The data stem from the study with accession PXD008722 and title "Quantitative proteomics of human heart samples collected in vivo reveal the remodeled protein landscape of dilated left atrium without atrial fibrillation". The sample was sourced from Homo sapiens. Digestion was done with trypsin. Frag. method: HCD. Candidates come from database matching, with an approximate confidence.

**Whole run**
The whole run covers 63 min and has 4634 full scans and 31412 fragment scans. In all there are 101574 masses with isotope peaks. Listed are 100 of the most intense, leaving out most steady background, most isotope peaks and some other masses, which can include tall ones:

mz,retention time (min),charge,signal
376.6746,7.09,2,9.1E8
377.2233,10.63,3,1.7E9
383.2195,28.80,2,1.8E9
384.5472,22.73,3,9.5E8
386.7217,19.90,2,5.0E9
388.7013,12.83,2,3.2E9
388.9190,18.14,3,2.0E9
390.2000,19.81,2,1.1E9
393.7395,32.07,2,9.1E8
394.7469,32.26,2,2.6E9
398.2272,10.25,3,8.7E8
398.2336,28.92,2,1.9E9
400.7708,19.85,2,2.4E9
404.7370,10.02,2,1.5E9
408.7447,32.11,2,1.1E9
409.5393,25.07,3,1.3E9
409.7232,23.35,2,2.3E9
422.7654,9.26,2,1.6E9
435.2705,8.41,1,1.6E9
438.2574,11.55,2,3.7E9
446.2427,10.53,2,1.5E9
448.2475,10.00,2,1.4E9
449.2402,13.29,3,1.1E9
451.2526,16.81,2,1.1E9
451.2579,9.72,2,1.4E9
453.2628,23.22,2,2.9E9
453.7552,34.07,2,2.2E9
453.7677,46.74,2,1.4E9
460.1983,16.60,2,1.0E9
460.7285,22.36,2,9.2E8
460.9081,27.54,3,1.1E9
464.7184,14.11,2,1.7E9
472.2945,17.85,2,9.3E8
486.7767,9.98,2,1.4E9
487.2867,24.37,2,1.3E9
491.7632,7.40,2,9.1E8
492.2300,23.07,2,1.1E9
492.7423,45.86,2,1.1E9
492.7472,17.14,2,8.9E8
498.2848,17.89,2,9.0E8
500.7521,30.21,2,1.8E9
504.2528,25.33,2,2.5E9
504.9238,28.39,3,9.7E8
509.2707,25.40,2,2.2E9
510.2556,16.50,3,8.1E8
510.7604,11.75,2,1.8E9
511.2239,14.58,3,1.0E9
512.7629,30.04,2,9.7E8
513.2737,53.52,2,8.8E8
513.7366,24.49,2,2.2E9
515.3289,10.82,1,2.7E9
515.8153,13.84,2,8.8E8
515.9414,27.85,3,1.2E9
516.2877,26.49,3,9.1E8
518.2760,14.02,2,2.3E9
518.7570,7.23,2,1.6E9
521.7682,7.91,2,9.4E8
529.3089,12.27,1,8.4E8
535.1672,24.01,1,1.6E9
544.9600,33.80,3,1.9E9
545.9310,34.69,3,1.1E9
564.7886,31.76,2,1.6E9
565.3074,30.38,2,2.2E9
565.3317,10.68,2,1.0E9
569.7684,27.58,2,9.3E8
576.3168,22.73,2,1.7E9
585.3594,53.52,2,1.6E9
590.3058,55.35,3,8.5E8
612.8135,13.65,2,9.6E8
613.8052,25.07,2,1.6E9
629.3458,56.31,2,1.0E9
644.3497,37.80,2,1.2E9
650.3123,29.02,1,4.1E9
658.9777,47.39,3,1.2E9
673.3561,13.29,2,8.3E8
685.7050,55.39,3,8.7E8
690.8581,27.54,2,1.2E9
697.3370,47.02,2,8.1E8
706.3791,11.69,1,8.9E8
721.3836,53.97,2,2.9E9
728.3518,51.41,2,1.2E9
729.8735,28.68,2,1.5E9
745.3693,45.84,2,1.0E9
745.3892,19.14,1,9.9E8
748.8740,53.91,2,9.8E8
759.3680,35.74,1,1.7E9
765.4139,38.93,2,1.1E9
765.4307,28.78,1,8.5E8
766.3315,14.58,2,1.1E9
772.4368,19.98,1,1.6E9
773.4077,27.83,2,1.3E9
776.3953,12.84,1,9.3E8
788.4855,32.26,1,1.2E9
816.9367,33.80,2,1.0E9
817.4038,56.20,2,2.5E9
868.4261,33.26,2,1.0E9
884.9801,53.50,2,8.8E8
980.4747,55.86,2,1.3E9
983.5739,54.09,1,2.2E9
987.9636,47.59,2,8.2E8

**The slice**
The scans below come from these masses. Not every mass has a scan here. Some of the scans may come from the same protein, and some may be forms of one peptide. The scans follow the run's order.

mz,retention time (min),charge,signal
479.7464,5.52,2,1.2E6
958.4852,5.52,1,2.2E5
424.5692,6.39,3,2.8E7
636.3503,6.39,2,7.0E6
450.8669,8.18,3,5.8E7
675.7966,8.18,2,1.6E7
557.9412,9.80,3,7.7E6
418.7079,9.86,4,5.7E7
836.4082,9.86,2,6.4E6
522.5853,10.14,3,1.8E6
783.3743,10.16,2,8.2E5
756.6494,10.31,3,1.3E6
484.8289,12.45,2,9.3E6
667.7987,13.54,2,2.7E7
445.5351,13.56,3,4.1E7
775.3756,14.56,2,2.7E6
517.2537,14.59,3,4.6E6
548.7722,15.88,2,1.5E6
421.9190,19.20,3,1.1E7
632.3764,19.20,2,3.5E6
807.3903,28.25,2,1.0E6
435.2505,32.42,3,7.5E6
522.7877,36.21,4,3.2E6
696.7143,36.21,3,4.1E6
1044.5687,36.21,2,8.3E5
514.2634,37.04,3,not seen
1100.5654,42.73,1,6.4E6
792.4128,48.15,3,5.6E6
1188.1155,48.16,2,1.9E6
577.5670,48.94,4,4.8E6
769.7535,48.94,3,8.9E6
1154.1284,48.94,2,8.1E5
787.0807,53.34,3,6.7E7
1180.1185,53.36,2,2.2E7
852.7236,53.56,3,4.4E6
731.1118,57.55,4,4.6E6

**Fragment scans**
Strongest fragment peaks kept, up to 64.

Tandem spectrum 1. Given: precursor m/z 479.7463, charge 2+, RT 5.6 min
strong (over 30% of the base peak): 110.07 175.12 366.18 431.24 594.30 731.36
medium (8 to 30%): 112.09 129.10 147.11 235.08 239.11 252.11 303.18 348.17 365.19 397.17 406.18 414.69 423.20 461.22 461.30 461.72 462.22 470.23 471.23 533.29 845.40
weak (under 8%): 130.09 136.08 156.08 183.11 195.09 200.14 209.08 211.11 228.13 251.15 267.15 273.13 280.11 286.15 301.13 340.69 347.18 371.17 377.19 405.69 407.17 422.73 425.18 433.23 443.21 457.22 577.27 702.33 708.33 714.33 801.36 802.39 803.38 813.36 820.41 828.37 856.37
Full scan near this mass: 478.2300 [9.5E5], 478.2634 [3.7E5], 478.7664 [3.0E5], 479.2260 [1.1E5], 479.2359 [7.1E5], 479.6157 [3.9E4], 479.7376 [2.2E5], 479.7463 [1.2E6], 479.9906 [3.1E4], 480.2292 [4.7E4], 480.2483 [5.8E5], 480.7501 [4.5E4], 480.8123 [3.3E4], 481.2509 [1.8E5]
Assigned peaks: 175.12 [y1] | 303.18 [y2] | 431.24 [y3] | 594.30 [y4] | 731.36 [y5] | 366.18 [y5²⁺] | 845.40 [y6] | 423.20 [y6²⁺] | 228.13 [b2] | 365.19 [b3] | 286.15 [y2-NH3] | 577.27 [y4-NH3] | 714.33 [y5-NH3] | 828.37 [y6-NH3] | 414.69 [y6-NH3²⁺] | 211.11 [b2-NH3] | 347.18 [b3-H2O] | 348.17 [b3-NH3] | 200.14 [a2] | 471.23 [p-NH3²⁺] | 252.11 [int. NH] | 273.13 [int. HY-CO] | 301.13 [int. HY] | 110.07 [immonium H] | 112.09 [immonium R-NH3] | 136.08 [immonium Y]
Proposed sequence: INHYQQR (0.99)

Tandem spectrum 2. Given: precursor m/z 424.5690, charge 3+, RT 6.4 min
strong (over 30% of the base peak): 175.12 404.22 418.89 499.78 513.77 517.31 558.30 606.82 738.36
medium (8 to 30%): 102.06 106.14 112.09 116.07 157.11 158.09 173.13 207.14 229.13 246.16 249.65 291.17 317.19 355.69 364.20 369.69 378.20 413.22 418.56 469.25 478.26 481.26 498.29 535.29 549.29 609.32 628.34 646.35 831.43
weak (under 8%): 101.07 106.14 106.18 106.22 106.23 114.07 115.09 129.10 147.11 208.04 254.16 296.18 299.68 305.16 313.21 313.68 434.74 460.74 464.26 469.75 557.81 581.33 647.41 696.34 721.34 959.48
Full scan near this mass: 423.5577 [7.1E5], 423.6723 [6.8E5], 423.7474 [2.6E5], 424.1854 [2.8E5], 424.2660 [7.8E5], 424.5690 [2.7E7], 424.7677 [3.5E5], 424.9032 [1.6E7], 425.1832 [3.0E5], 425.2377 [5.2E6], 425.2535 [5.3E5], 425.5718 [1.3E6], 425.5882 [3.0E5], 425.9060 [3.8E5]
Assigned peaks: 175.12 [y1] | 246.16 [y2] | 317.19 [y3] | 404.22 [y4] | 517.31 [y5] | 646.35 [y6] | 831.43 [y8] | 959.48 [y9] | 558.30 [y10²⁺] | 313.21 [b2] | 157.11 [b2²⁺] | 498.29 [b4] | 249.65 [b4²⁺] | 313.68 [b5²⁺] | 378.20 [b6²⁺] | 434.74 [b7²⁺] | 478.26 [b8²⁺] | 513.77 [b9²⁺] | 549.29 [b10²⁺] | 158.09 [y1-NH3] | 229.13 [y2-NH3] | 628.34 [y6-H2O] | 296.18 [b2-NH3] | 481.26 [b4-NH3] | 609.32 [b5-NH3] | 305.16 [b5-NH3²⁺] | 738.36 [b6-NH3] | 369.69 [b6-NH3²⁺] | 469.25 [b8-H2O²⁺] | 469.75 [b8-NH3²⁺] | 418.56 [p-H2O³⁺] | 418.89 [p-NH3³⁺] | 101.07 [immonium Q] | 102.06 [immonium E] | 112.09 [immonium R-NH3]
Proposed sequence: RRQGQELSAAR (0.99)

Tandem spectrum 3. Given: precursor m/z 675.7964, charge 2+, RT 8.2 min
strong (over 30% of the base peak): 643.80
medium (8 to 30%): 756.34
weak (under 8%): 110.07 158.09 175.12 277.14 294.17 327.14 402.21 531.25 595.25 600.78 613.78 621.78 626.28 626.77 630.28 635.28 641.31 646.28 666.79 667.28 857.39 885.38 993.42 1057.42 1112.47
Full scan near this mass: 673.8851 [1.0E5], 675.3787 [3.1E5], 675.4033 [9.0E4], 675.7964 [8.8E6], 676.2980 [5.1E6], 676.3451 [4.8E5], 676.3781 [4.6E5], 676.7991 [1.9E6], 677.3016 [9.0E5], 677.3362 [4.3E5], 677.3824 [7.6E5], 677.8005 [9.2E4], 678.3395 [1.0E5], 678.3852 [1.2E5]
Assigned peaks: 175.12 [y1] | 595.25 [y5] | 1057.42 [y9] | 294.17 [b2] | 641.31 [b5] | 756.34 [b6] | 885.38 [b7] | 158.09 [y1-NH3] | 402.21 [y4-CH4SO] | 531.25 [y5-CH4SO] | 646.28 [y6-CH4SO] | 993.42 [y9-CH4SO] | 277.14 [b2-NH3] | 1112.47 [b10-CH4SO] | 857.39 [a7] | 643.80 [p-CH4SO²⁺] | 666.79 [p-H2O²⁺] | 667.28 [p-NH3²⁺] | 110.07 [immonium H]
Proposed sequence: HRAFEDEM[Oxidation]SGR (0.99)

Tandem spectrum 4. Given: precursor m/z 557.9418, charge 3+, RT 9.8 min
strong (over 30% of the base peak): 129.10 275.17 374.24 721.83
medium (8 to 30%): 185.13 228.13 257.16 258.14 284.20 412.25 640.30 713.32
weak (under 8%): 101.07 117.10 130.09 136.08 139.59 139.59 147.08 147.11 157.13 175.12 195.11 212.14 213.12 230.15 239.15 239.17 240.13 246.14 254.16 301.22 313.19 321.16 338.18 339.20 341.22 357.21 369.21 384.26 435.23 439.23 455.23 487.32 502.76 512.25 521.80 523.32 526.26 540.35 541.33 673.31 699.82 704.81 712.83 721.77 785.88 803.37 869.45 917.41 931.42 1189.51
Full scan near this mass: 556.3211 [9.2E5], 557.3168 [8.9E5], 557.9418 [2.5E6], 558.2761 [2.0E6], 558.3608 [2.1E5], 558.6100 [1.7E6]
Assigned peaks: 175.12 [y1] | 338.18 [y2] | 439.23 [y3] | 526.26 [y4] | 640.30 [y5] | 803.37 [y6] | 931.42 [y7] | 1189.51 [y9] | 673.31 [y10²⁺] | 721.83 [y11²⁺] | 785.88 [y12²⁺] | 230.15 [b2] | 869.45 [b7] | 435.23 [b7²⁺] | 321.16 [y2-NH3] | 712.83 [y11-H2O²⁺] | 713.32 [y11-NH3²⁺] | 212.14 [b2-H2O] | 213.12 [b2-NH3] | 512.25 [int. PREE] | 101.07 [immonium Q] | 136.08 [immonium Y]
Proposed sequence: TKPREEQYNSTYR (0.99)

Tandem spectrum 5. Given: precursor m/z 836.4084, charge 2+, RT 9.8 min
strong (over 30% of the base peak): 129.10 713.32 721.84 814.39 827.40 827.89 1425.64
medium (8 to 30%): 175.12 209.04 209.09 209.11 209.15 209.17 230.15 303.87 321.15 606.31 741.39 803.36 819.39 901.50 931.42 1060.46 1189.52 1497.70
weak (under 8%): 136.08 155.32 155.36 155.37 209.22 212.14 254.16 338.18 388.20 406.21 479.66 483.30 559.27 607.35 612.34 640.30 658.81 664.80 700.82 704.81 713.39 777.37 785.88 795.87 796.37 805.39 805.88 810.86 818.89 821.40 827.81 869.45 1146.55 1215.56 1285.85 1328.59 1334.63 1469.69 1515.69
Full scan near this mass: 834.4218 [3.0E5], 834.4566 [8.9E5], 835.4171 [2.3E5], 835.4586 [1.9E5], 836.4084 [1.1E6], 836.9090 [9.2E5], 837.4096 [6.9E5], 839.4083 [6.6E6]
Same neutral mass as scan 4, in a different charge state and at about the same time. Shared peaks include that scan's y1, y2, y5, y6, y7, y9, y11²⁺ and y12²⁺.
Assigned peaks: 175.12 [y1] | 338.18 [y2] | 640.30 [y5] | 803.36 [y6] | 931.42 [y7] | 1060.46 [y8] | 1189.52 [y9] | 721.84 [y11²⁺] | 785.88 [y12²⁺] | 230.15 [b2] | 483.30 [b4] | 612.34 [b5] | 741.39 [b6] | 869.45 [b7] | 1146.55 [b9] | 1334.63 [b11] | 1497.70 [b12] | 321.15 [y2-NH3] | 1328.59 [y10-NH3] | 664.80 [y10-NH3²⁺] | 1425.64 [y11-NH3] | 713.32 [y11-NH3²⁺] | 777.37 [y12-NH3²⁺] | 212.14 [b2-H2O] | 1215.56 [b10-H2O] | 658.81 [b11-H2O²⁺] | 713.39 [a6] | 827.40 [p-H2O²⁺] | 827.89 [p-NH3²⁺] | 254.16 [int. PR] | 136.08 [immonium Y]
Proposed sequence: TKPREEQYNSTYR (0.99)

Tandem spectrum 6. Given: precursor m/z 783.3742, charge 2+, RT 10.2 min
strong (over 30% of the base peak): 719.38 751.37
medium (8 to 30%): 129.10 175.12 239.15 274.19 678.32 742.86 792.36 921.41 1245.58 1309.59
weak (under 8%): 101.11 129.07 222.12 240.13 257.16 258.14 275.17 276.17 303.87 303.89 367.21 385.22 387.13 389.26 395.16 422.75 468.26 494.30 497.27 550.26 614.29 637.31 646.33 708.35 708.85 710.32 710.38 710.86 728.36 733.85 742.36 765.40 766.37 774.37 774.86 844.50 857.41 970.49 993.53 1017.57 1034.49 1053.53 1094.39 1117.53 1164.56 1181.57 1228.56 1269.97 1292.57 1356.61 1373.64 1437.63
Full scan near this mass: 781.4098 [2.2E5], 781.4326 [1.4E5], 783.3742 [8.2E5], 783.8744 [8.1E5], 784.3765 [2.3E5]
Assigned peaks: 175.12 [y1] | 274.19 [y2] | 550.26 [y4] | 678.32 [y5] | 792.36 [y6] | 921.41 [y7] | 1034.49 [y8] | 1309.59 [y10] | 257.16 [b2] | 385.22 [b3] | 1292.57 [b10] | 728.36 [y6-CH4SO] | 857.41 [y7-CH4SO] | 970.49 [y8-CH4SO] | 1117.53 [y9-CH4SO] | 1245.58 [y10-CH4SO] | 1373.64 [y11-CH4SO] | 710.32 [y11-H2O²⁺] | 239.15 [b2-H2O] | 240.13 [b2-NH3] | 367.21 [b3-H2O] | 468.26 [b4-CH4SO] | 710.38 [b6-CH4SO] | 1228.56 [b10-CH4SO] | 101.11 [a1] | 751.37 [p-CH4SO²⁺] | 774.86 [p-NH3²⁺]
Proposed sequence: KQQM[Oxidation]LENQM[Oxidation]EVR (0.99)

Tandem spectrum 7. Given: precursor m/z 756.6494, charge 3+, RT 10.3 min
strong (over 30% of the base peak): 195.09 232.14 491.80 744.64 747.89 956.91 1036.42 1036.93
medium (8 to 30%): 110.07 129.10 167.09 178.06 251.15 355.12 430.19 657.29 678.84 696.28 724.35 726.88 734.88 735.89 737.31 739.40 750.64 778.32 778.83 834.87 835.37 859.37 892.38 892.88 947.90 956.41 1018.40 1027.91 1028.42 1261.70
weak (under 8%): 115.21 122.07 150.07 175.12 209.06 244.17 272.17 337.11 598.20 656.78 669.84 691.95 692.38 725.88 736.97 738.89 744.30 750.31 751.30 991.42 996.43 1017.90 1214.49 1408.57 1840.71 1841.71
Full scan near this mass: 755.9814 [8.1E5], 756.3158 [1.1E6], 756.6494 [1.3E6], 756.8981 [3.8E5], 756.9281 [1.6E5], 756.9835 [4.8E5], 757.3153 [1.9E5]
Assigned peaks: 175.12 [y1] | 232.14 [y2] | 859.37 [y8] | 430.19 [y8²⁺] | 996.43 [y9] | 656.78 [y11²⁺] | 778.32 [y13²⁺] | 834.87 [y14²⁺] | 892.38 [y15²⁺] | 956.41 [y16²⁺] | 1036.42 [y17²⁺] | 736.97 [y18³⁺] | 195.09 [b2] | 355.12 [b3] | 178.06 [b3²⁺] | 598.20 [b5] | 1017.90 [b17²⁺] | 744.30 [y7-H2O] | 947.90 [y16-NH3²⁺] | 1027.91 [y17-NH3²⁺] | 337.11 [b3-H2O] | 167.09 [a2] | 750.31 [p-NH3³⁺] | 110.07 [immonium H] | 657.29 [y11²⁺ M+1] | 737.31 [y18³⁺ M+1] | 750.64 [p-NH3³⁺ M+1] | 778.83 [y13²⁺ M+1] | 835.37 [y14²⁺ M+1] | 892.88 [y15²⁺ M+1] | 956.91 [y16²⁺ M+1] | 1018.40 [b17²⁺ M+1] | 1028.42 [y17-NH3²⁺ M+1] | 1036.93 [y17²⁺ M+1]
Proposed sequence: GHC[Carbamidomethyl]QDINEC[Carbamidomethyl]RHPGTC[Carbamidomethyl]PDGR at M+2 (0.99)

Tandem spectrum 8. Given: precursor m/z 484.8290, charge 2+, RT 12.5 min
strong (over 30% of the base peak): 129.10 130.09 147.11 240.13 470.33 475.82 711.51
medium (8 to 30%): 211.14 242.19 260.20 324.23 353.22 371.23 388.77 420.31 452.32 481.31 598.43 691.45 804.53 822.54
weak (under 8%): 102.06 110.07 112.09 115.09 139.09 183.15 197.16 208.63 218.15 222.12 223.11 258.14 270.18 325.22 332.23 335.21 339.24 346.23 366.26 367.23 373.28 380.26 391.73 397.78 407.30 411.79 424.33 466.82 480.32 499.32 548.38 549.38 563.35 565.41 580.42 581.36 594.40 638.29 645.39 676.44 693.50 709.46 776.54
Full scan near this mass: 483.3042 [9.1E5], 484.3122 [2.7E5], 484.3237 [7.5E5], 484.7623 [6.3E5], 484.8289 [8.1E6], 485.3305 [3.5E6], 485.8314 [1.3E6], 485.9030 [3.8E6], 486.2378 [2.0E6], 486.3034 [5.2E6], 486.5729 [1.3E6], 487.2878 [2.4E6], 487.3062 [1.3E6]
Assigned peaks: 147.11 [y1] | 260.20 [y2] | 373.28 [y3] | 470.33 [y4] | 598.43 [y5] | 711.51 [y6] | 420.31 [y7²⁺] | 258.14 [b2] | 371.23 [b3] | 499.32 [b4] | 709.46 [b6] | 822.54 [b7] | 129.10 [y1-H2O] | 130.09 [y1-NH3] | 242.19 [y2-H2O] | 452.32 [y4-H2O] | 411.79 [y7-NH3²⁺] | 240.13 [b2-H2O] | 353.22 [b3-H2O] | 481.31 [b4-H2O] | 691.45 [b6-H2O] | 346.23 [b6-H2O²⁺] | 804.53 [b7-H2O] | 102.06 [a1] | 475.82 [p-H2O²⁺] | 183.15 [int. PL-CO] | 211.14 [int. PL] | 324.23 [int. PLI] | 339.24 [int. LKP]
Proposed sequence: EKLKPLIK (0.99)

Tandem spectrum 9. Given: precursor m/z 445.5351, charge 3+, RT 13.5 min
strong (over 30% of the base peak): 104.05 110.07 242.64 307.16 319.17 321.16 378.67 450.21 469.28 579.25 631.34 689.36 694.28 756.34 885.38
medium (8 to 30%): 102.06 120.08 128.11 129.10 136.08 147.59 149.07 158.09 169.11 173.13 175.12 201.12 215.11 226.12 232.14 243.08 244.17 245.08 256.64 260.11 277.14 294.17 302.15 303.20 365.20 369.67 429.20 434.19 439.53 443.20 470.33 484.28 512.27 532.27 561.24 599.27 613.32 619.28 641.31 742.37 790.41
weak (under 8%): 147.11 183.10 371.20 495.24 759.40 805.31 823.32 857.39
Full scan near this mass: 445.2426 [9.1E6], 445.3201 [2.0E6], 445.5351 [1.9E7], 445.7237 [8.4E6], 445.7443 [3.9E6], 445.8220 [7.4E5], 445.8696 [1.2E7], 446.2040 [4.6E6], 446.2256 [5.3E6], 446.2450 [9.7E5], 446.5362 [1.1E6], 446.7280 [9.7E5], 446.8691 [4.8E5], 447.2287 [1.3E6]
Compared with scan 3, the neutral mass is about 15.99 Da lighter. Shared peaks include that scan's b2, b5, b6, b7 and y1. Shifted by that mass: that scan's y5 to 579.25.
Assigned peaks: 175.12 [y1] | 232.14 [y2] | 319.17 [y3] | 450.21 [y4] | 579.25 [y5] | 694.28 [y6] | 823.32 [y7] | 599.27 [y10²⁺] | 294.17 [b2] | 147.59 [b2²⁺] | 365.20 [b3] | 183.10 [b3²⁺] | 512.27 [b4] | 256.64 [b4²⁺] | 641.31 [b5] | 321.16 [b5²⁺] | 756.34 [b6] | 378.67 [b6²⁺] | 885.38 [b7] | 443.20 [b7²⁺] | 158.09 [y1-NH3] | 215.11 [y2-NH3] | 302.15 [y3-NH3] | 561.24 [y5-H2O] | 805.31 [y7-H2O] | 277.14 [b2-NH3] | 495.24 [b4-NH3] | 369.67 [b6-H2O²⁺] | 434.19 [b7-H2O²⁺] | 484.28 [a4] | 613.32 [a5] | 857.39 [a7] | 439.53 [p-H2O³⁺] | 245.08 [int. ED] | 102.06 [immonium E] | 104.05 [immonium M] | 110.07 [immonium H] | 120.08 [immonium F]
Proposed sequence: HRAFEDEMSGR (0.99)

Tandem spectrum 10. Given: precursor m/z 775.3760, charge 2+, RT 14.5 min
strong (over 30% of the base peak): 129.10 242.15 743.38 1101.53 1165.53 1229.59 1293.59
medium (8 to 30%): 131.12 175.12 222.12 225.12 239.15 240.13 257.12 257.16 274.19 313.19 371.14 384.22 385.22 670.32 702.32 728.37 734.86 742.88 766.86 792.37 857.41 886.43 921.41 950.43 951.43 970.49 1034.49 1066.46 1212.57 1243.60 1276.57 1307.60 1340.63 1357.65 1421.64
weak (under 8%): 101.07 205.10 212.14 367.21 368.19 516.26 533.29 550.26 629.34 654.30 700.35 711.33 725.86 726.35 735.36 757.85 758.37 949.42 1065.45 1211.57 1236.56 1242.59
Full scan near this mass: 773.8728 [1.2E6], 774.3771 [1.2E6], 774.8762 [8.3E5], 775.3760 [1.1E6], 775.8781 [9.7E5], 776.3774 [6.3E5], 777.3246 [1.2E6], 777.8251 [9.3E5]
Compared with scan 6, this peptide measures about 16.00 Da lighter. The peaks in common include that scan's b2, b3, y1, y2, y4, y6, y7 and y8. Moved by the same mass: scan 6's b10 to 1276.57, y10 to 1293.59.
Assigned peaks: 175.12 [y1] | 274.19 [y2] | 550.26 [y4] | 792.37 [y6] | 921.41 [y7] | 1034.49 [y8] | 1165.53 [y9] | 1293.59 [y10] | 1421.64 [y11] | 711.33 [y11²⁺] | 257.16 [b2] | 385.22 [b3] | 516.26 [b4] | 629.34 [b5] | 1276.57 [b10] | 728.37 [y6-CH4SO] | 857.41 [y7-CH4SO] | 970.49 [y8-CH4SO] | 1101.53 [y9-CH4SO] | 1229.59 [y10-CH4SO] | 1357.65 [y11-CH4SO] | 702.32 [y11-H2O²⁺] | 239.15 [b2-H2O] | 240.13 [b2-NH3] | 367.21 [b3-H2O] | 368.19 [b3-NH3] | 1212.57 [b10-CH4SO] | 743.38 [p-CH4SO²⁺] | 766.86 [p-NH3²⁺] | 101.07 [immonium Q]
Proposed sequence: KQQMLENQM[Oxidation]EVR (0.99)

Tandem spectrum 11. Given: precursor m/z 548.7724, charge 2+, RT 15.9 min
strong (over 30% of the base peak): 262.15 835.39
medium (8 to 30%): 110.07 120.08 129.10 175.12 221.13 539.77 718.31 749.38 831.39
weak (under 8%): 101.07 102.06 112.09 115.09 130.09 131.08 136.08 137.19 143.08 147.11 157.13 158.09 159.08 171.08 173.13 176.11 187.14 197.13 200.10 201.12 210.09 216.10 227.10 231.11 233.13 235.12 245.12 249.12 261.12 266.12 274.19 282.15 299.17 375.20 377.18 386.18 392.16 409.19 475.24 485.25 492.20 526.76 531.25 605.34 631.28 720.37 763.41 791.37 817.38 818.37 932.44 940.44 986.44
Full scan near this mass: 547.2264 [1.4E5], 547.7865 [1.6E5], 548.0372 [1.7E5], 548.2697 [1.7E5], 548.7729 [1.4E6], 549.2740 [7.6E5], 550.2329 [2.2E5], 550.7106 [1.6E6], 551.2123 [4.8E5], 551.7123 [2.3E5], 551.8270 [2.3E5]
Assigned peaks: 175.12 [y1] | 262.15 [y2] | 377.18 [y3] | 492.20 [y4] | 475.24 [y8²⁺] | 249.12 [b2] | 605.34 [b5] | 720.37 [b6] | 835.39 [b7] | 158.09 [y1-NH3] | 245.12 [y2-NH3] | 631.28 [y5-NH3] | 718.31 [y6-NH3] | 831.39 [y7-NH3] | 932.44 [y8-NH3] | 231.11 [b2-H2O] | 817.38 [b7-H2O] | 818.37 [b7-NH3] | 221.13 [a2] | 539.77 [p-H2O²⁺] | 173.13 [int. IS-CO] | 201.12 [int. IS] | 112.09 [immonium R-NH3] | 120.08 [immonium F]
Proposed sequence: FTISRDDSR (0.99)

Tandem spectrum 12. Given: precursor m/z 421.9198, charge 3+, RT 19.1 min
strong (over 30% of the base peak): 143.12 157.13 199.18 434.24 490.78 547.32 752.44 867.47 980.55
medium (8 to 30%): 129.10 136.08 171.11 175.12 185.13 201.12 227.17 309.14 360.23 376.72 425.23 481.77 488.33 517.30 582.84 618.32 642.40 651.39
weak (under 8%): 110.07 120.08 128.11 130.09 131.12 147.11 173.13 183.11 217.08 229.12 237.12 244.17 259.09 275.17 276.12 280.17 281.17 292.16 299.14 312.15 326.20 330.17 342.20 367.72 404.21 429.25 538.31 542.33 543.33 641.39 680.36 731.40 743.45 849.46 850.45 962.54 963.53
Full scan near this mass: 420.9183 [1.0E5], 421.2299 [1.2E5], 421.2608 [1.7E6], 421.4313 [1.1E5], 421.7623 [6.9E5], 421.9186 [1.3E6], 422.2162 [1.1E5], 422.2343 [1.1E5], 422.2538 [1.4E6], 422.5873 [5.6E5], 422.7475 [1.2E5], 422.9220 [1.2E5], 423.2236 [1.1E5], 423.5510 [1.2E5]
Assigned peaks: 175.12 [y1] | 360.23 [y3] | 488.33 [y4] | 651.39 [y5] | 326.20 [y5²⁺] | 752.44 [y6] | 376.72 [y6²⁺] | 867.47 [y7] | 434.24 [y7²⁺] | 980.55 [y8] | 490.78 [y8²⁺] | 547.32 [y9²⁺] | 582.84 [y10²⁺] | 171.11 [b2] | 367.72 [y6-H2O²⁺] | 849.46 [y7-H2O] | 850.45 [y7-NH3] | 425.23 [y7-H2O²⁺] | 962.54 [y8-H2O] | 963.53 [y8-NH3] | 481.77 [y8-H2O²⁺] | 538.31 [y9-H2O²⁺] | 143.12 [a2] | 157.13 [int. AI-CO] | 185.13 [int. AI] | 199.18 [int. II-CO] | 201.12 [int. ID-CO] | 217.08 [int. DT] | 227.17 [int. II] | 229.12 [int. ID] | 292.16 [int. YK] | 312.15 [int. IDT-H2O] | 330.17 [int. IDT] | 342.20 [int. IID] | 136.08 [immonium Y]
Proposed sequence: VAIIDTYKGKR (0.99)

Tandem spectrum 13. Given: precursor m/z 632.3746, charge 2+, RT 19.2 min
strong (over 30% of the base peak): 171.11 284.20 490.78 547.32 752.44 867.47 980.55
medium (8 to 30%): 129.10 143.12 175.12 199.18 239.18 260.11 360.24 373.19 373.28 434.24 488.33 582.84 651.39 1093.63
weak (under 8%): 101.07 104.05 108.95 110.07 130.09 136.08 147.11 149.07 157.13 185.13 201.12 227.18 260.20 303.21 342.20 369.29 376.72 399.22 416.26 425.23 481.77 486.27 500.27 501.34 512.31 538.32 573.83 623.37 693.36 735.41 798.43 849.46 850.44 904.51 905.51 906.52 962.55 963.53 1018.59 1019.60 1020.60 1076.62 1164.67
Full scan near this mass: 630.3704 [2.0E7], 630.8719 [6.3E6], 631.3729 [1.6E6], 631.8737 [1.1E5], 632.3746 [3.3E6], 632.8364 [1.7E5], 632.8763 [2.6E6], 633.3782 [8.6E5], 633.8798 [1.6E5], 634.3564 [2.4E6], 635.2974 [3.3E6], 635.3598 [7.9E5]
The same neutral mass as scan 12, in a different charge state and at about the same time. Shared peaks include that scan's y6, y6²⁺, y7, y7²⁺, y8, y8²⁺, y9²⁺ and y10²⁺.
Assigned peaks: 175.12 [y1] | 303.21 [y2] | 360.24 [y3] | 488.33 [y4] | 651.39 [y5] | 752.44 [y6] | 376.72 [y6²⁺] | 867.47 [y7] | 434.24 [y7²⁺] | 980.55 [y8] | 490.78 [y8²⁺] | 1093.63 [y9] | 547.32 [y9²⁺] | 1164.67 [y10] | 582.84 [y10²⁺] | 171.11 [b2] | 284.20 [b3] | 512.31 [b5] | 904.51 [b8] | 735.41 [y6-NH3] | 849.46 [y7-H2O] | 850.44 [y7-NH3] | 425.23 [y7-H2O²⁺] | 962.55 [y8-H2O] | 963.53 [y8-NH3] | 481.77 [y8-H2O²⁺] | 538.32 [y9-H2O²⁺] | 573.83 [y10-H2O²⁺] | 143.12 [a2] | 623.37 [p-H2O²⁺] | 157.13 [int. AI-CO] | 185.13 [int. AI] | 199.18 [int. II-CO] | 227.18 [int. II] | 342.20 [int. IID] | 136.08 [immonium Y]
Proposed sequence: VAIIDTYKGKR (0.99)

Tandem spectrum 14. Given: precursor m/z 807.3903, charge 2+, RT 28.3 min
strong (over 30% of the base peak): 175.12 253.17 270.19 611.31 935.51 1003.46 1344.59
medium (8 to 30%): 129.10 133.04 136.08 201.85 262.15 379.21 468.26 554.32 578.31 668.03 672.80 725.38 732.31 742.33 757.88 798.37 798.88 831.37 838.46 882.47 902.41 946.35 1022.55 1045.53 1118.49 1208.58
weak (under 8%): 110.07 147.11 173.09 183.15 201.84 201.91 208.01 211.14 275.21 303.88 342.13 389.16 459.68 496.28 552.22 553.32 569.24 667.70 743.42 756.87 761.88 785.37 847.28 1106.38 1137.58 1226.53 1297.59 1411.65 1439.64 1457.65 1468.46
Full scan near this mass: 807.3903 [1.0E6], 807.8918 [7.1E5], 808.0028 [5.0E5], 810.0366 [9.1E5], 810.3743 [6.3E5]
Assigned peaks: 175.12 [y1] | 569.24 [y4] | 732.31 [y5] | 831.37 [y6] | 902.41 [y7] | 1003.46 [y8] | 1118.49 [y9] | 1344.59 [y11] | 672.80 [y11²⁺] | 270.19 [b2] | 496.28 [b4] | 611.31 [b5] | 882.47 [b8] | 1045.53 [b9] | 1208.58 [b10] | 1439.64 [b12] | 389.16 [y3-NH3] | 552.22 [y4-NH3] | 742.33 [y12-NH3²⁺] | 253.17 [b2-NH3] | 798.37 [p-H2O²⁺] | 798.88 [p-NH3²⁺] | 173.09 [int. TA] | 342.13 [int. PED] | 133.04 [immonium C(cam)] | 136.08 [immonium Y]
Proposed sequence: LRPEDTAVYYC[Carbamidomethyl]AR (0.99)

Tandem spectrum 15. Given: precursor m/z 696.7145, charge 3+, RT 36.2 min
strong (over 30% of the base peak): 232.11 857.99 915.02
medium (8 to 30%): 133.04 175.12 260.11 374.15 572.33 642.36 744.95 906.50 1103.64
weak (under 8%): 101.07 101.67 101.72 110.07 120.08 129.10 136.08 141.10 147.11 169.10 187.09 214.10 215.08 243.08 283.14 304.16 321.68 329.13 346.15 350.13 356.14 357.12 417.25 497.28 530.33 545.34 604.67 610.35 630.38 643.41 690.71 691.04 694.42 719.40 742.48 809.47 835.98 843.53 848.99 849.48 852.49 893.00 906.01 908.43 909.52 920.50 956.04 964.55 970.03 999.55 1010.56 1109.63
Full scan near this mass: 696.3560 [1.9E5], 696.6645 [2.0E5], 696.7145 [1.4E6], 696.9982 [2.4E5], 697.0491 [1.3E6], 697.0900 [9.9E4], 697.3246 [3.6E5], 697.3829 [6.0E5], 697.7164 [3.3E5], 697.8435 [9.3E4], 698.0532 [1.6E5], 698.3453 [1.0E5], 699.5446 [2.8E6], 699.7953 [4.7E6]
Assigned peaks: 175.12 [y1] | 304.16 [y2] | 417.25 [y3] | 530.33 [y4] | 643.41 [y5] | 742.48 [y6] | 843.53 [y7] | 1103.64 [y9] | 630.38 [y10²⁺] | 694.42 [y11²⁺] | 744.95 [y12²⁺] | 809.47 [y13²⁺] | 857.99 [y14²⁺] | 572.33 [y14³⁺] | 915.02 [y15²⁺] | 610.35 [y15³⁺] | 964.55 [y16²⁺] | 260.11 [b2] | 374.15 [b3] | 848.99 [y14-H2O²⁺] | 849.48 [y14-NH3²⁺] | 906.01 [y15-H2O²⁺] | 906.50 [y15-NH3²⁺] | 956.04 [y16-NH3²⁺] | 356.14 [b3-H2O] | 357.12 [b3-NH3] | 133.04 [a1] | 232.11 [a2] | 346.15 [a3] | 690.71 [p-H2O³⁺] | 691.04 [p-NH3³⁺] | 136.08 [immonium Y]
Proposed sequence: C[Carbamidomethyl]VNPETKRPYTVILIER (0.99)

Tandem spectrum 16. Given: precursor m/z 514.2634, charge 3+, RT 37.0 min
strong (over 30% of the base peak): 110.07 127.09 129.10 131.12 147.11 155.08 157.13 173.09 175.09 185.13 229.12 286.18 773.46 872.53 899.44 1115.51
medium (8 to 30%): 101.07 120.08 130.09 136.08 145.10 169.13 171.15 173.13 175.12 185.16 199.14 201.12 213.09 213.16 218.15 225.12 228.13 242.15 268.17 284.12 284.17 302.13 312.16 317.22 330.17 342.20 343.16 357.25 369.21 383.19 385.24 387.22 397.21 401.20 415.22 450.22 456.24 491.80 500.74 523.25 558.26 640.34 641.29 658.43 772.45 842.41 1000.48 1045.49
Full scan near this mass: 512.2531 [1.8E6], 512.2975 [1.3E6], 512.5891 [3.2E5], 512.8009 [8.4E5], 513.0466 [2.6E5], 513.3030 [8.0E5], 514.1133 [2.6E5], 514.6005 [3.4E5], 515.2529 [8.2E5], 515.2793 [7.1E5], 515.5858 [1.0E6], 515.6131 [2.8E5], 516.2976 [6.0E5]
Assigned peaks: 147.11 [y1] | 284.17 [y2] | 640.34 [y5] | 842.41 [y6] | 899.44 [y7] | 450.22 [y7²⁺] | 1000.48 [y8] | 500.74 [y8²⁺] | 1115.51 [y9] | 558.26 [y9²⁺] | 242.15 [b2] | 129.10 [y1-H2O] | 130.09 [y1-NH3] | 312.16 [y5-NH3²⁺] | 225.12 [b2-NH3] | 330.17 [int. LDT] | 401.20 [int. ALDT] | 101.07 [immonium Q] | 110.07 [immonium H]
Proposed sequence: LQALDTGW[Oxidation]NELHK (0.90)

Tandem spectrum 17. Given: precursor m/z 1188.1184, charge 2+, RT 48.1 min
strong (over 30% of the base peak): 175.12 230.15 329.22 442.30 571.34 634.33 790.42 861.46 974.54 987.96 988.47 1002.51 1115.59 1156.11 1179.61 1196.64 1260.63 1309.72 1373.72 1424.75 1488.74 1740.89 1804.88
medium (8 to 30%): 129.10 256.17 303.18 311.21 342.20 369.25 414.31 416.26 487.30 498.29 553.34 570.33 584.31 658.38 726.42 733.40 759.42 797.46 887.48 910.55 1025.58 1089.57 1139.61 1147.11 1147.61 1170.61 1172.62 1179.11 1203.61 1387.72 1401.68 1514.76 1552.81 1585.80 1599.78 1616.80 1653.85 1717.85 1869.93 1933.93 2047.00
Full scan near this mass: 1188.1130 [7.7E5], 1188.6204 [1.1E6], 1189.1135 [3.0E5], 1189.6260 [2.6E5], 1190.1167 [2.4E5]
Assigned peaks: 175.12 [y1] | 303.18 [y2] | 416.26 [y3] | 487.30 [y4] | 634.33 [y5] | 733.40 [y6] | 790.42 [y7] | 861.46 [y8] | 974.54 [y9] | 1089.57 [y10] | 1203.61 [y11] | 1260.63 [y12] | 1373.72 [y13] | 1488.74 [y14] | 1616.80 [y15] | 1717.85 [y16] | 1804.88 [y17] | 1933.93 [y18] | 2047.00 [y19] | 230.15 [b2] | 329.22 [b3] | 442.30 [b4] | 571.34 [b5] | 658.38 [b6] | 759.42 [b7] | 887.48 [b8] | 1002.51 [b9] | 1115.59 [b10] | 1172.62 [b11] | 1401.68 [b13] | 1514.76 [b14] | 1585.80 [b15] | 570.33 [y5-CH4SO] | 726.42 [y7-CH4SO] | 797.46 [y8-CH4SO] | 910.55 [y9-CH4SO] | 1025.58 [y10-CH4SO] | 1139.61 [y11-CH4SO] | 1196.64 [y12-CH4SO] | 1309.72 [y13-CH4SO] | 1424.75 [y14-CH4SO] | 1552.81 [y15-CH4SO] | 1599.78 [y15-NH3] | 1653.85 [y16-CH4SO] | 1740.89 [y17-CH4SO] | 1869.93 [y18-CH4SO] | 311.21 [b3-H2O] | 553.34 [b5-H2O] | 414.31 [a4] | 1156.11 [p-CH4SO²⁺] | 1179.11 [p-H2O²⁺] | 1179.61 [p-NH3²⁺] | 342.20 [int. VIE]
Proposed sequence: TKVIESTQDLGNDLAGVM[Oxidation]ALQR (0.99)

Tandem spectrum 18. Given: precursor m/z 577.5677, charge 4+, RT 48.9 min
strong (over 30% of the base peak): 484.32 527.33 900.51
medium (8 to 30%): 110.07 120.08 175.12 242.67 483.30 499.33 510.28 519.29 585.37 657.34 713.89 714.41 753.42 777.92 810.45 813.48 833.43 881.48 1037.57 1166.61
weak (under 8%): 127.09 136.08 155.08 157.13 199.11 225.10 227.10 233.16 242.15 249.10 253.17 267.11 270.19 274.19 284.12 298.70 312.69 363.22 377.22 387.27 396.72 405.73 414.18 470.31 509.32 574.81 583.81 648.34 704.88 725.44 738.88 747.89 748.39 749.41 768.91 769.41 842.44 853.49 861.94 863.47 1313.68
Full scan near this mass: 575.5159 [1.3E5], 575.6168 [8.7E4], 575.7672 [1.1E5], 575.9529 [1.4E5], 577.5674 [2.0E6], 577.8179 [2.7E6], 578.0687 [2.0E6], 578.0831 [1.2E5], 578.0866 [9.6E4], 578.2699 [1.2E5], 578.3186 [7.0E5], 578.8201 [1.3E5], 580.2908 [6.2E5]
Assigned peaks: 175.12 [y1] | 274.19 [y2] | 387.27 [y3] | 484.32 [y4] | 242.67 [y4²⁺] | 585.37 [y5] | 714.41 [y6] | 813.48 [y7] | 900.51 [y8] | 1037.57 [y9] | 519.29 [y9²⁺] | 1166.61 [y10] | 583.81 [y10²⁺] | 1313.68 [y11] | 657.34 [y11²⁺] | 713.89 [y12²⁺] | 749.41 [y13²⁺] | 777.92 [y14²⁺] | 842.44 [y15²⁺] | 270.19 [b2] | 470.31 [b4] | 527.33 [b5] | 312.69 [b6²⁺] | 753.42 [b7] | 377.22 [b7²⁺] | 810.45 [b8] | 405.73 [b8²⁺] | 881.48 [b9] | 747.89 [b14²⁺] | 861.94 [b16²⁺] | 510.28 [y9-H2O²⁺] | 574.81 [y10-H2O²⁺] | 648.34 [y11-H2O²⁺] | 704.88 [y12-H2O²⁺] | 768.91 [y14-H2O²⁺] | 769.41 [y14-NH3²⁺] | 833.43 [y15-H2O²⁺] | 253.17 [b2-NH3] | 127.09 [b2-NH3²⁺] | 509.32 [b5-H2O] | 396.72 [b8-H2O²⁺] | 863.47 [b9-H2O] | 738.88 [b14-H2O²⁺] | 499.33 [a5] | 853.49 [a9] | 155.08 [int. GP] | 199.11 [int. TP] | 225.10 [int. HS] | 227.10 [int. PE] | 242.15 [int. GAL] | 249.10 [int. EH-H2O] | 267.11 [int. EH] | 284.12 [int. GPE] | 414.18 [int. FEH] | 110.07 [immonium H] | 120.08 [immonium F] | 748.39 [b14²⁺ M+1]
Proposed sequence: LRVTGPEGALFEHSVETPLVR (0.99)

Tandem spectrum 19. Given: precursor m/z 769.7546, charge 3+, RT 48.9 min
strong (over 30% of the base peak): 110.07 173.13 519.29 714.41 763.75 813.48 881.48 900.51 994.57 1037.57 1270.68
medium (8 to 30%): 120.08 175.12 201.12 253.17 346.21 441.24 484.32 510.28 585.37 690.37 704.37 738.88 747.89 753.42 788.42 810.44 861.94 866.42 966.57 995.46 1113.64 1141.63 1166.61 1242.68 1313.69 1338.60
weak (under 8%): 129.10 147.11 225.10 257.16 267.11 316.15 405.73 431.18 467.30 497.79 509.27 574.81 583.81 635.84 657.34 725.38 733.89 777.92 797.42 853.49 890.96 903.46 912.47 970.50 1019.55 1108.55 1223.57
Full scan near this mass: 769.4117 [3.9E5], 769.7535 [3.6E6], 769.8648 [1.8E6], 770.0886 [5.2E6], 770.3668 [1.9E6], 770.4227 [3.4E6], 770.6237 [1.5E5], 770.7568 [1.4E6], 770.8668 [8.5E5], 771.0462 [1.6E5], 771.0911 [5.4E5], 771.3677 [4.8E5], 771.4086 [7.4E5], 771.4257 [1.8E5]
The same neutral mass as scan 18, in a different charge state and at about the same time. Recurring here: scan 18's y8, y9, y9²⁺, y10, y10²⁺, y11, y11²⁺ and y14²⁺.
Assigned peaks: 175.12 [y1] | 484.32 [y4] | 585.37 [y5] | 714.41 [y6] | 813.48 [y7] | 900.51 [y8] | 1037.57 [y9] | 519.29 [y9²⁺] | 1166.61 [y10] | 583.81 [y10²⁺] | 1313.69 [y11] | 657.34 [y11²⁺] | 777.92 [y14²⁺] | 890.96 [y16²⁺] | 753.42 [b7] | 810.44 [b8] | 405.73 [b8²⁺] | 881.48 [b9] | 441.24 [b9²⁺] | 994.57 [b10] | 497.79 [b10²⁺] | 1141.63 [b11] | 1270.68 [b12] | 635.84 [b12²⁺] | 704.37 [b13²⁺] | 747.89 [b14²⁺] | 797.42 [b15²⁺] | 861.94 [b16²⁺] | 912.47 [b17²⁺] | 257.16 [y2-NH3] | 467.30 [y4-NH3] | 510.28 [y9-H2O²⁺] | 574.81 [y10-H2O²⁺] | 253.17 [b2-NH3] | 738.88 [b14-H2O²⁺] | 788.42 [b15-H2O²⁺] | 903.46 [b17-H2O²⁺] | 966.57 [a10] | 1113.64 [a11] | 1242.68 [a12] | 763.75 [p-H2O³⁺] | 225.10 [int. HS] | 267.11 [int. EH] | 110.07 [immonium H] | 120.08 [immonium F]
Proposed sequence: LRVTGPEGALFEHSVETPLVR (0.99)
Likely co-fragmented peptide: SIDDLEDELYAQK, charge 2, m/z 769.87; its peaks: 147.11 [y1] | 201.12 [b2] | 316.15 [b3] | 346.21 [y3] | 431.18 [b4] | 509.27 [y4] | 866.42 [y7] | 995.46 [y8] | 1108.55 [y9] | 1223.57 [y10] | 1338.60 [y11]

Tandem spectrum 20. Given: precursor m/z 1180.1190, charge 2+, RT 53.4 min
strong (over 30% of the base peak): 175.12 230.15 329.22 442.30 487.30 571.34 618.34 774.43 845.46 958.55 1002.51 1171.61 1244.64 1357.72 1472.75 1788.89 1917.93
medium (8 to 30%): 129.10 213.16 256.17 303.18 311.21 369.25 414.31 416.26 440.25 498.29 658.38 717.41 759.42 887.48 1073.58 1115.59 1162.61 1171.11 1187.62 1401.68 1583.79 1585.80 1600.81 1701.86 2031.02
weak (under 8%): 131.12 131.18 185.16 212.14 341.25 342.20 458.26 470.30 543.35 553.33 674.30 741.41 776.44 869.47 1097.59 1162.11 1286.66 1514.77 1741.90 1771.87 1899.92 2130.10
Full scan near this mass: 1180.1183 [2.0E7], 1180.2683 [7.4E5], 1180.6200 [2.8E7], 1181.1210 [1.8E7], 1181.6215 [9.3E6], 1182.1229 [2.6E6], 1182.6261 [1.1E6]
Relative to scan 17, this peptide measures about 16.00 Da lighter. Shared peaks include scan 17's b10, b13, b14, b15, y1, y2, y3 and y4. Moved by the same mass: scan 17's y5 to 618.34, y6 to 717.41, y7 to 774.43, y8 to 845.46, y9 to 958.55.
Assigned peaks: 175.12 [y1] | 303.18 [y2] | 416.26 [y3] | 487.30 [y4] | 618.34 [y5] | 717.41 [y6] | 774.43 [y7] | 845.46 [y8] | 958.55 [y9] | 1073.58 [y10] | 1187.62 [y11] | 1244.64 [y12] | 1357.72 [y13] | 1472.75 [y14] | 1600.81 [y15] | 1701.86 [y16] | 1788.89 [y17] | 1917.93 [y18] | 2031.02 [y19] | 2130.10 [y20] | 230.15 [b2] | 329.22 [b3] | 442.30 [b4] | 571.34 [b5] | 658.38 [b6] | 759.42 [b7] | 887.48 [b8] | 1002.51 [b9] | 1115.59 [b10] | 1286.66 [b12] | 1401.68 [b13] | 1514.77 [b14] | 1585.80 [b15] | 1741.90 [b17] | 1583.79 [y15-NH3] | 1771.87 [y17-NH3] | 1899.92 [y18-H2O] | 212.14 [b2-H2O] | 311.21 [b3-H2O] | 553.33 [b5-H2O] | 741.41 [b7-H2O] | 869.47 [b8-H2O] | 1097.59 [b10-H2O] | 414.31 [a4] | 543.35 [a5] | 1171.11 [p-H2O²⁺] | 1171.61 [p-NH3²⁺] | 185.16 [int. VI-CO] | 213.16 [int. VI] | 341.25 [int. KVI] | 342.20 [int. VIE] | 470.30 [int. KVIE]
Proposed sequence: TKVIESTQDLGNDLAGVMALQR (0.99)

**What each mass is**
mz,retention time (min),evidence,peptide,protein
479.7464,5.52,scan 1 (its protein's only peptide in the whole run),INHYQQR,DAAM1 (rests on one peptide)
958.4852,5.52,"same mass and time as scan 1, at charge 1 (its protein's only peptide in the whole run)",INHYQQR,DAAM1 (rests on one peptide)
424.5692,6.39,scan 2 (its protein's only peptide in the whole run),RRQGQELSAAR,UBXN1 (rests on one peptide)
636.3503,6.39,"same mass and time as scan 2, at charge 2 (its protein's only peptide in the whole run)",RRQGQELSAAR,UBXN1 (rests on one peptide)
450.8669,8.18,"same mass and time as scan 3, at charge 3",HRAFEDEM[Oxidation]SGR,SPTBN1
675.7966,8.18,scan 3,HRAFEDEM[Oxidation]SGR,SPTBN1
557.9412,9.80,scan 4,TKPREEQYNSTYR,Immunoglobulin gamma-1 heavy chain (P0DOX5) (or a close relative)
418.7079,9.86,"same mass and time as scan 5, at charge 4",TKPREEQYNSTYR,Immunoglobulin gamma-1 heavy chain (P0DOX5) (or a close relative)
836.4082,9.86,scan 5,TKPREEQYNSTYR,Immunoglobulin gamma-1 heavy chain (P0DOX5) (or a close relative)
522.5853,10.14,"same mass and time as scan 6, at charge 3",KQQM[Oxidation]LENQM[Oxidation]EVR,SPTBN1
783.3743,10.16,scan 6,KQQM[Oxidation]LENQM[Oxidation]EVR,SPTBN1
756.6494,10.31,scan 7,GHC[Carbamidomethyl]QDINEC[Carbamidomethyl]RHPGTC[Carbamidomethyl]PDGR at M+2,LTBP2
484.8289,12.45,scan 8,EKLKPLIK,SBDS
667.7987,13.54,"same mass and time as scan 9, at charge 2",HRAFEDEMSGR,SPTBN1
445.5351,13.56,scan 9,HRAFEDEMSGR,SPTBN1
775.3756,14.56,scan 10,KQQMLENQM[Oxidation]EVR,SPTBN1
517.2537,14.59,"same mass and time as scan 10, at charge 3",KQQMLENQM[Oxidation]EVR,SPTBN1
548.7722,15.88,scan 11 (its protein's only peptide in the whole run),FTISRDDSR,Immunoglobulin alpha-2 heavy chain (P0DOX2) (rests on one peptide)
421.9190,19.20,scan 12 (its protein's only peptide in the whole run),VAIIDTYKGKR,CD36 (rests on one peptide)
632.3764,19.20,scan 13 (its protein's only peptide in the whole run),VAIIDTYKGKR,CD36 (rests on one peptide)
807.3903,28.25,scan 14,LRPEDTAVYYC[Carbamidomethyl]AR,Immunoglobulin gamma-1 heavy chain (P0DOX5)
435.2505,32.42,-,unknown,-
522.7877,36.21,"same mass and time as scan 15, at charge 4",C[Carbamidomethyl]VNPETKRPYTVILIER,SBDS
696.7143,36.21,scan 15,C[Carbamidomethyl]VNPETKRPYTVILIER,SBDS
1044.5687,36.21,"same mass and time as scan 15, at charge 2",C[Carbamidomethyl]VNPETKRPYTVILIER,SBDS
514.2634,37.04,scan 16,LQALDTGW[Oxidation]NELHK,SPTBN1
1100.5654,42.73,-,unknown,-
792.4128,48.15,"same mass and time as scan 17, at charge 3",TKVIESTQDLGNDLAGVM[Oxidation]ALQR,SPTBN1
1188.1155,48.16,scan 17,TKVIESTQDLGNDLAGVM[Oxidation]ALQR,SPTBN1
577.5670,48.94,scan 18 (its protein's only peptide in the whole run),LRVTGPEGALFEHSVETPLVR,SGCG (rests on one peptide)
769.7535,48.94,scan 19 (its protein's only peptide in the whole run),LRVTGPEGALFEHSVETPLVR,SGCG (rests on one peptide)
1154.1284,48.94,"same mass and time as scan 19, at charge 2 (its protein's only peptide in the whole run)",LRVTGPEGALFEHSVETPLVR,SGCG (rests on one peptide)
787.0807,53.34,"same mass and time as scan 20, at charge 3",TKVIESTQDLGNDLAGVMALQR,SPTBN1
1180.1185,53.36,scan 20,TKVIESTQDLGNDLAGVMALQR,SPTBN1
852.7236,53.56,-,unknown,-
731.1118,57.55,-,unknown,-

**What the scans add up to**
- Scans 3, 6, 9, 10, 16, 17 and 20: 4 peptides of Spectrin beta chain, non-erythrocytic 1 (SPTBN1, Q01082). These scans cover residues 680-690, 975-996, 1144-1156 and 1421-1432 of its 2364 residues.
- Scans 4, 5 and 14: 2 peptides of Immunoglobulin gamma-1 heavy chain (P0DOX5). These scans cover residues 86-98 and 291-303 of its 449 residues. 1 of the peptides could also come from a close relative.
- Scans 8 and 15: 2 peptides of Ribosome maturation protein SBDS (SBDS, Q9Y3A5). These scans cover residues 119-135 and 188-195 of its 250 residues.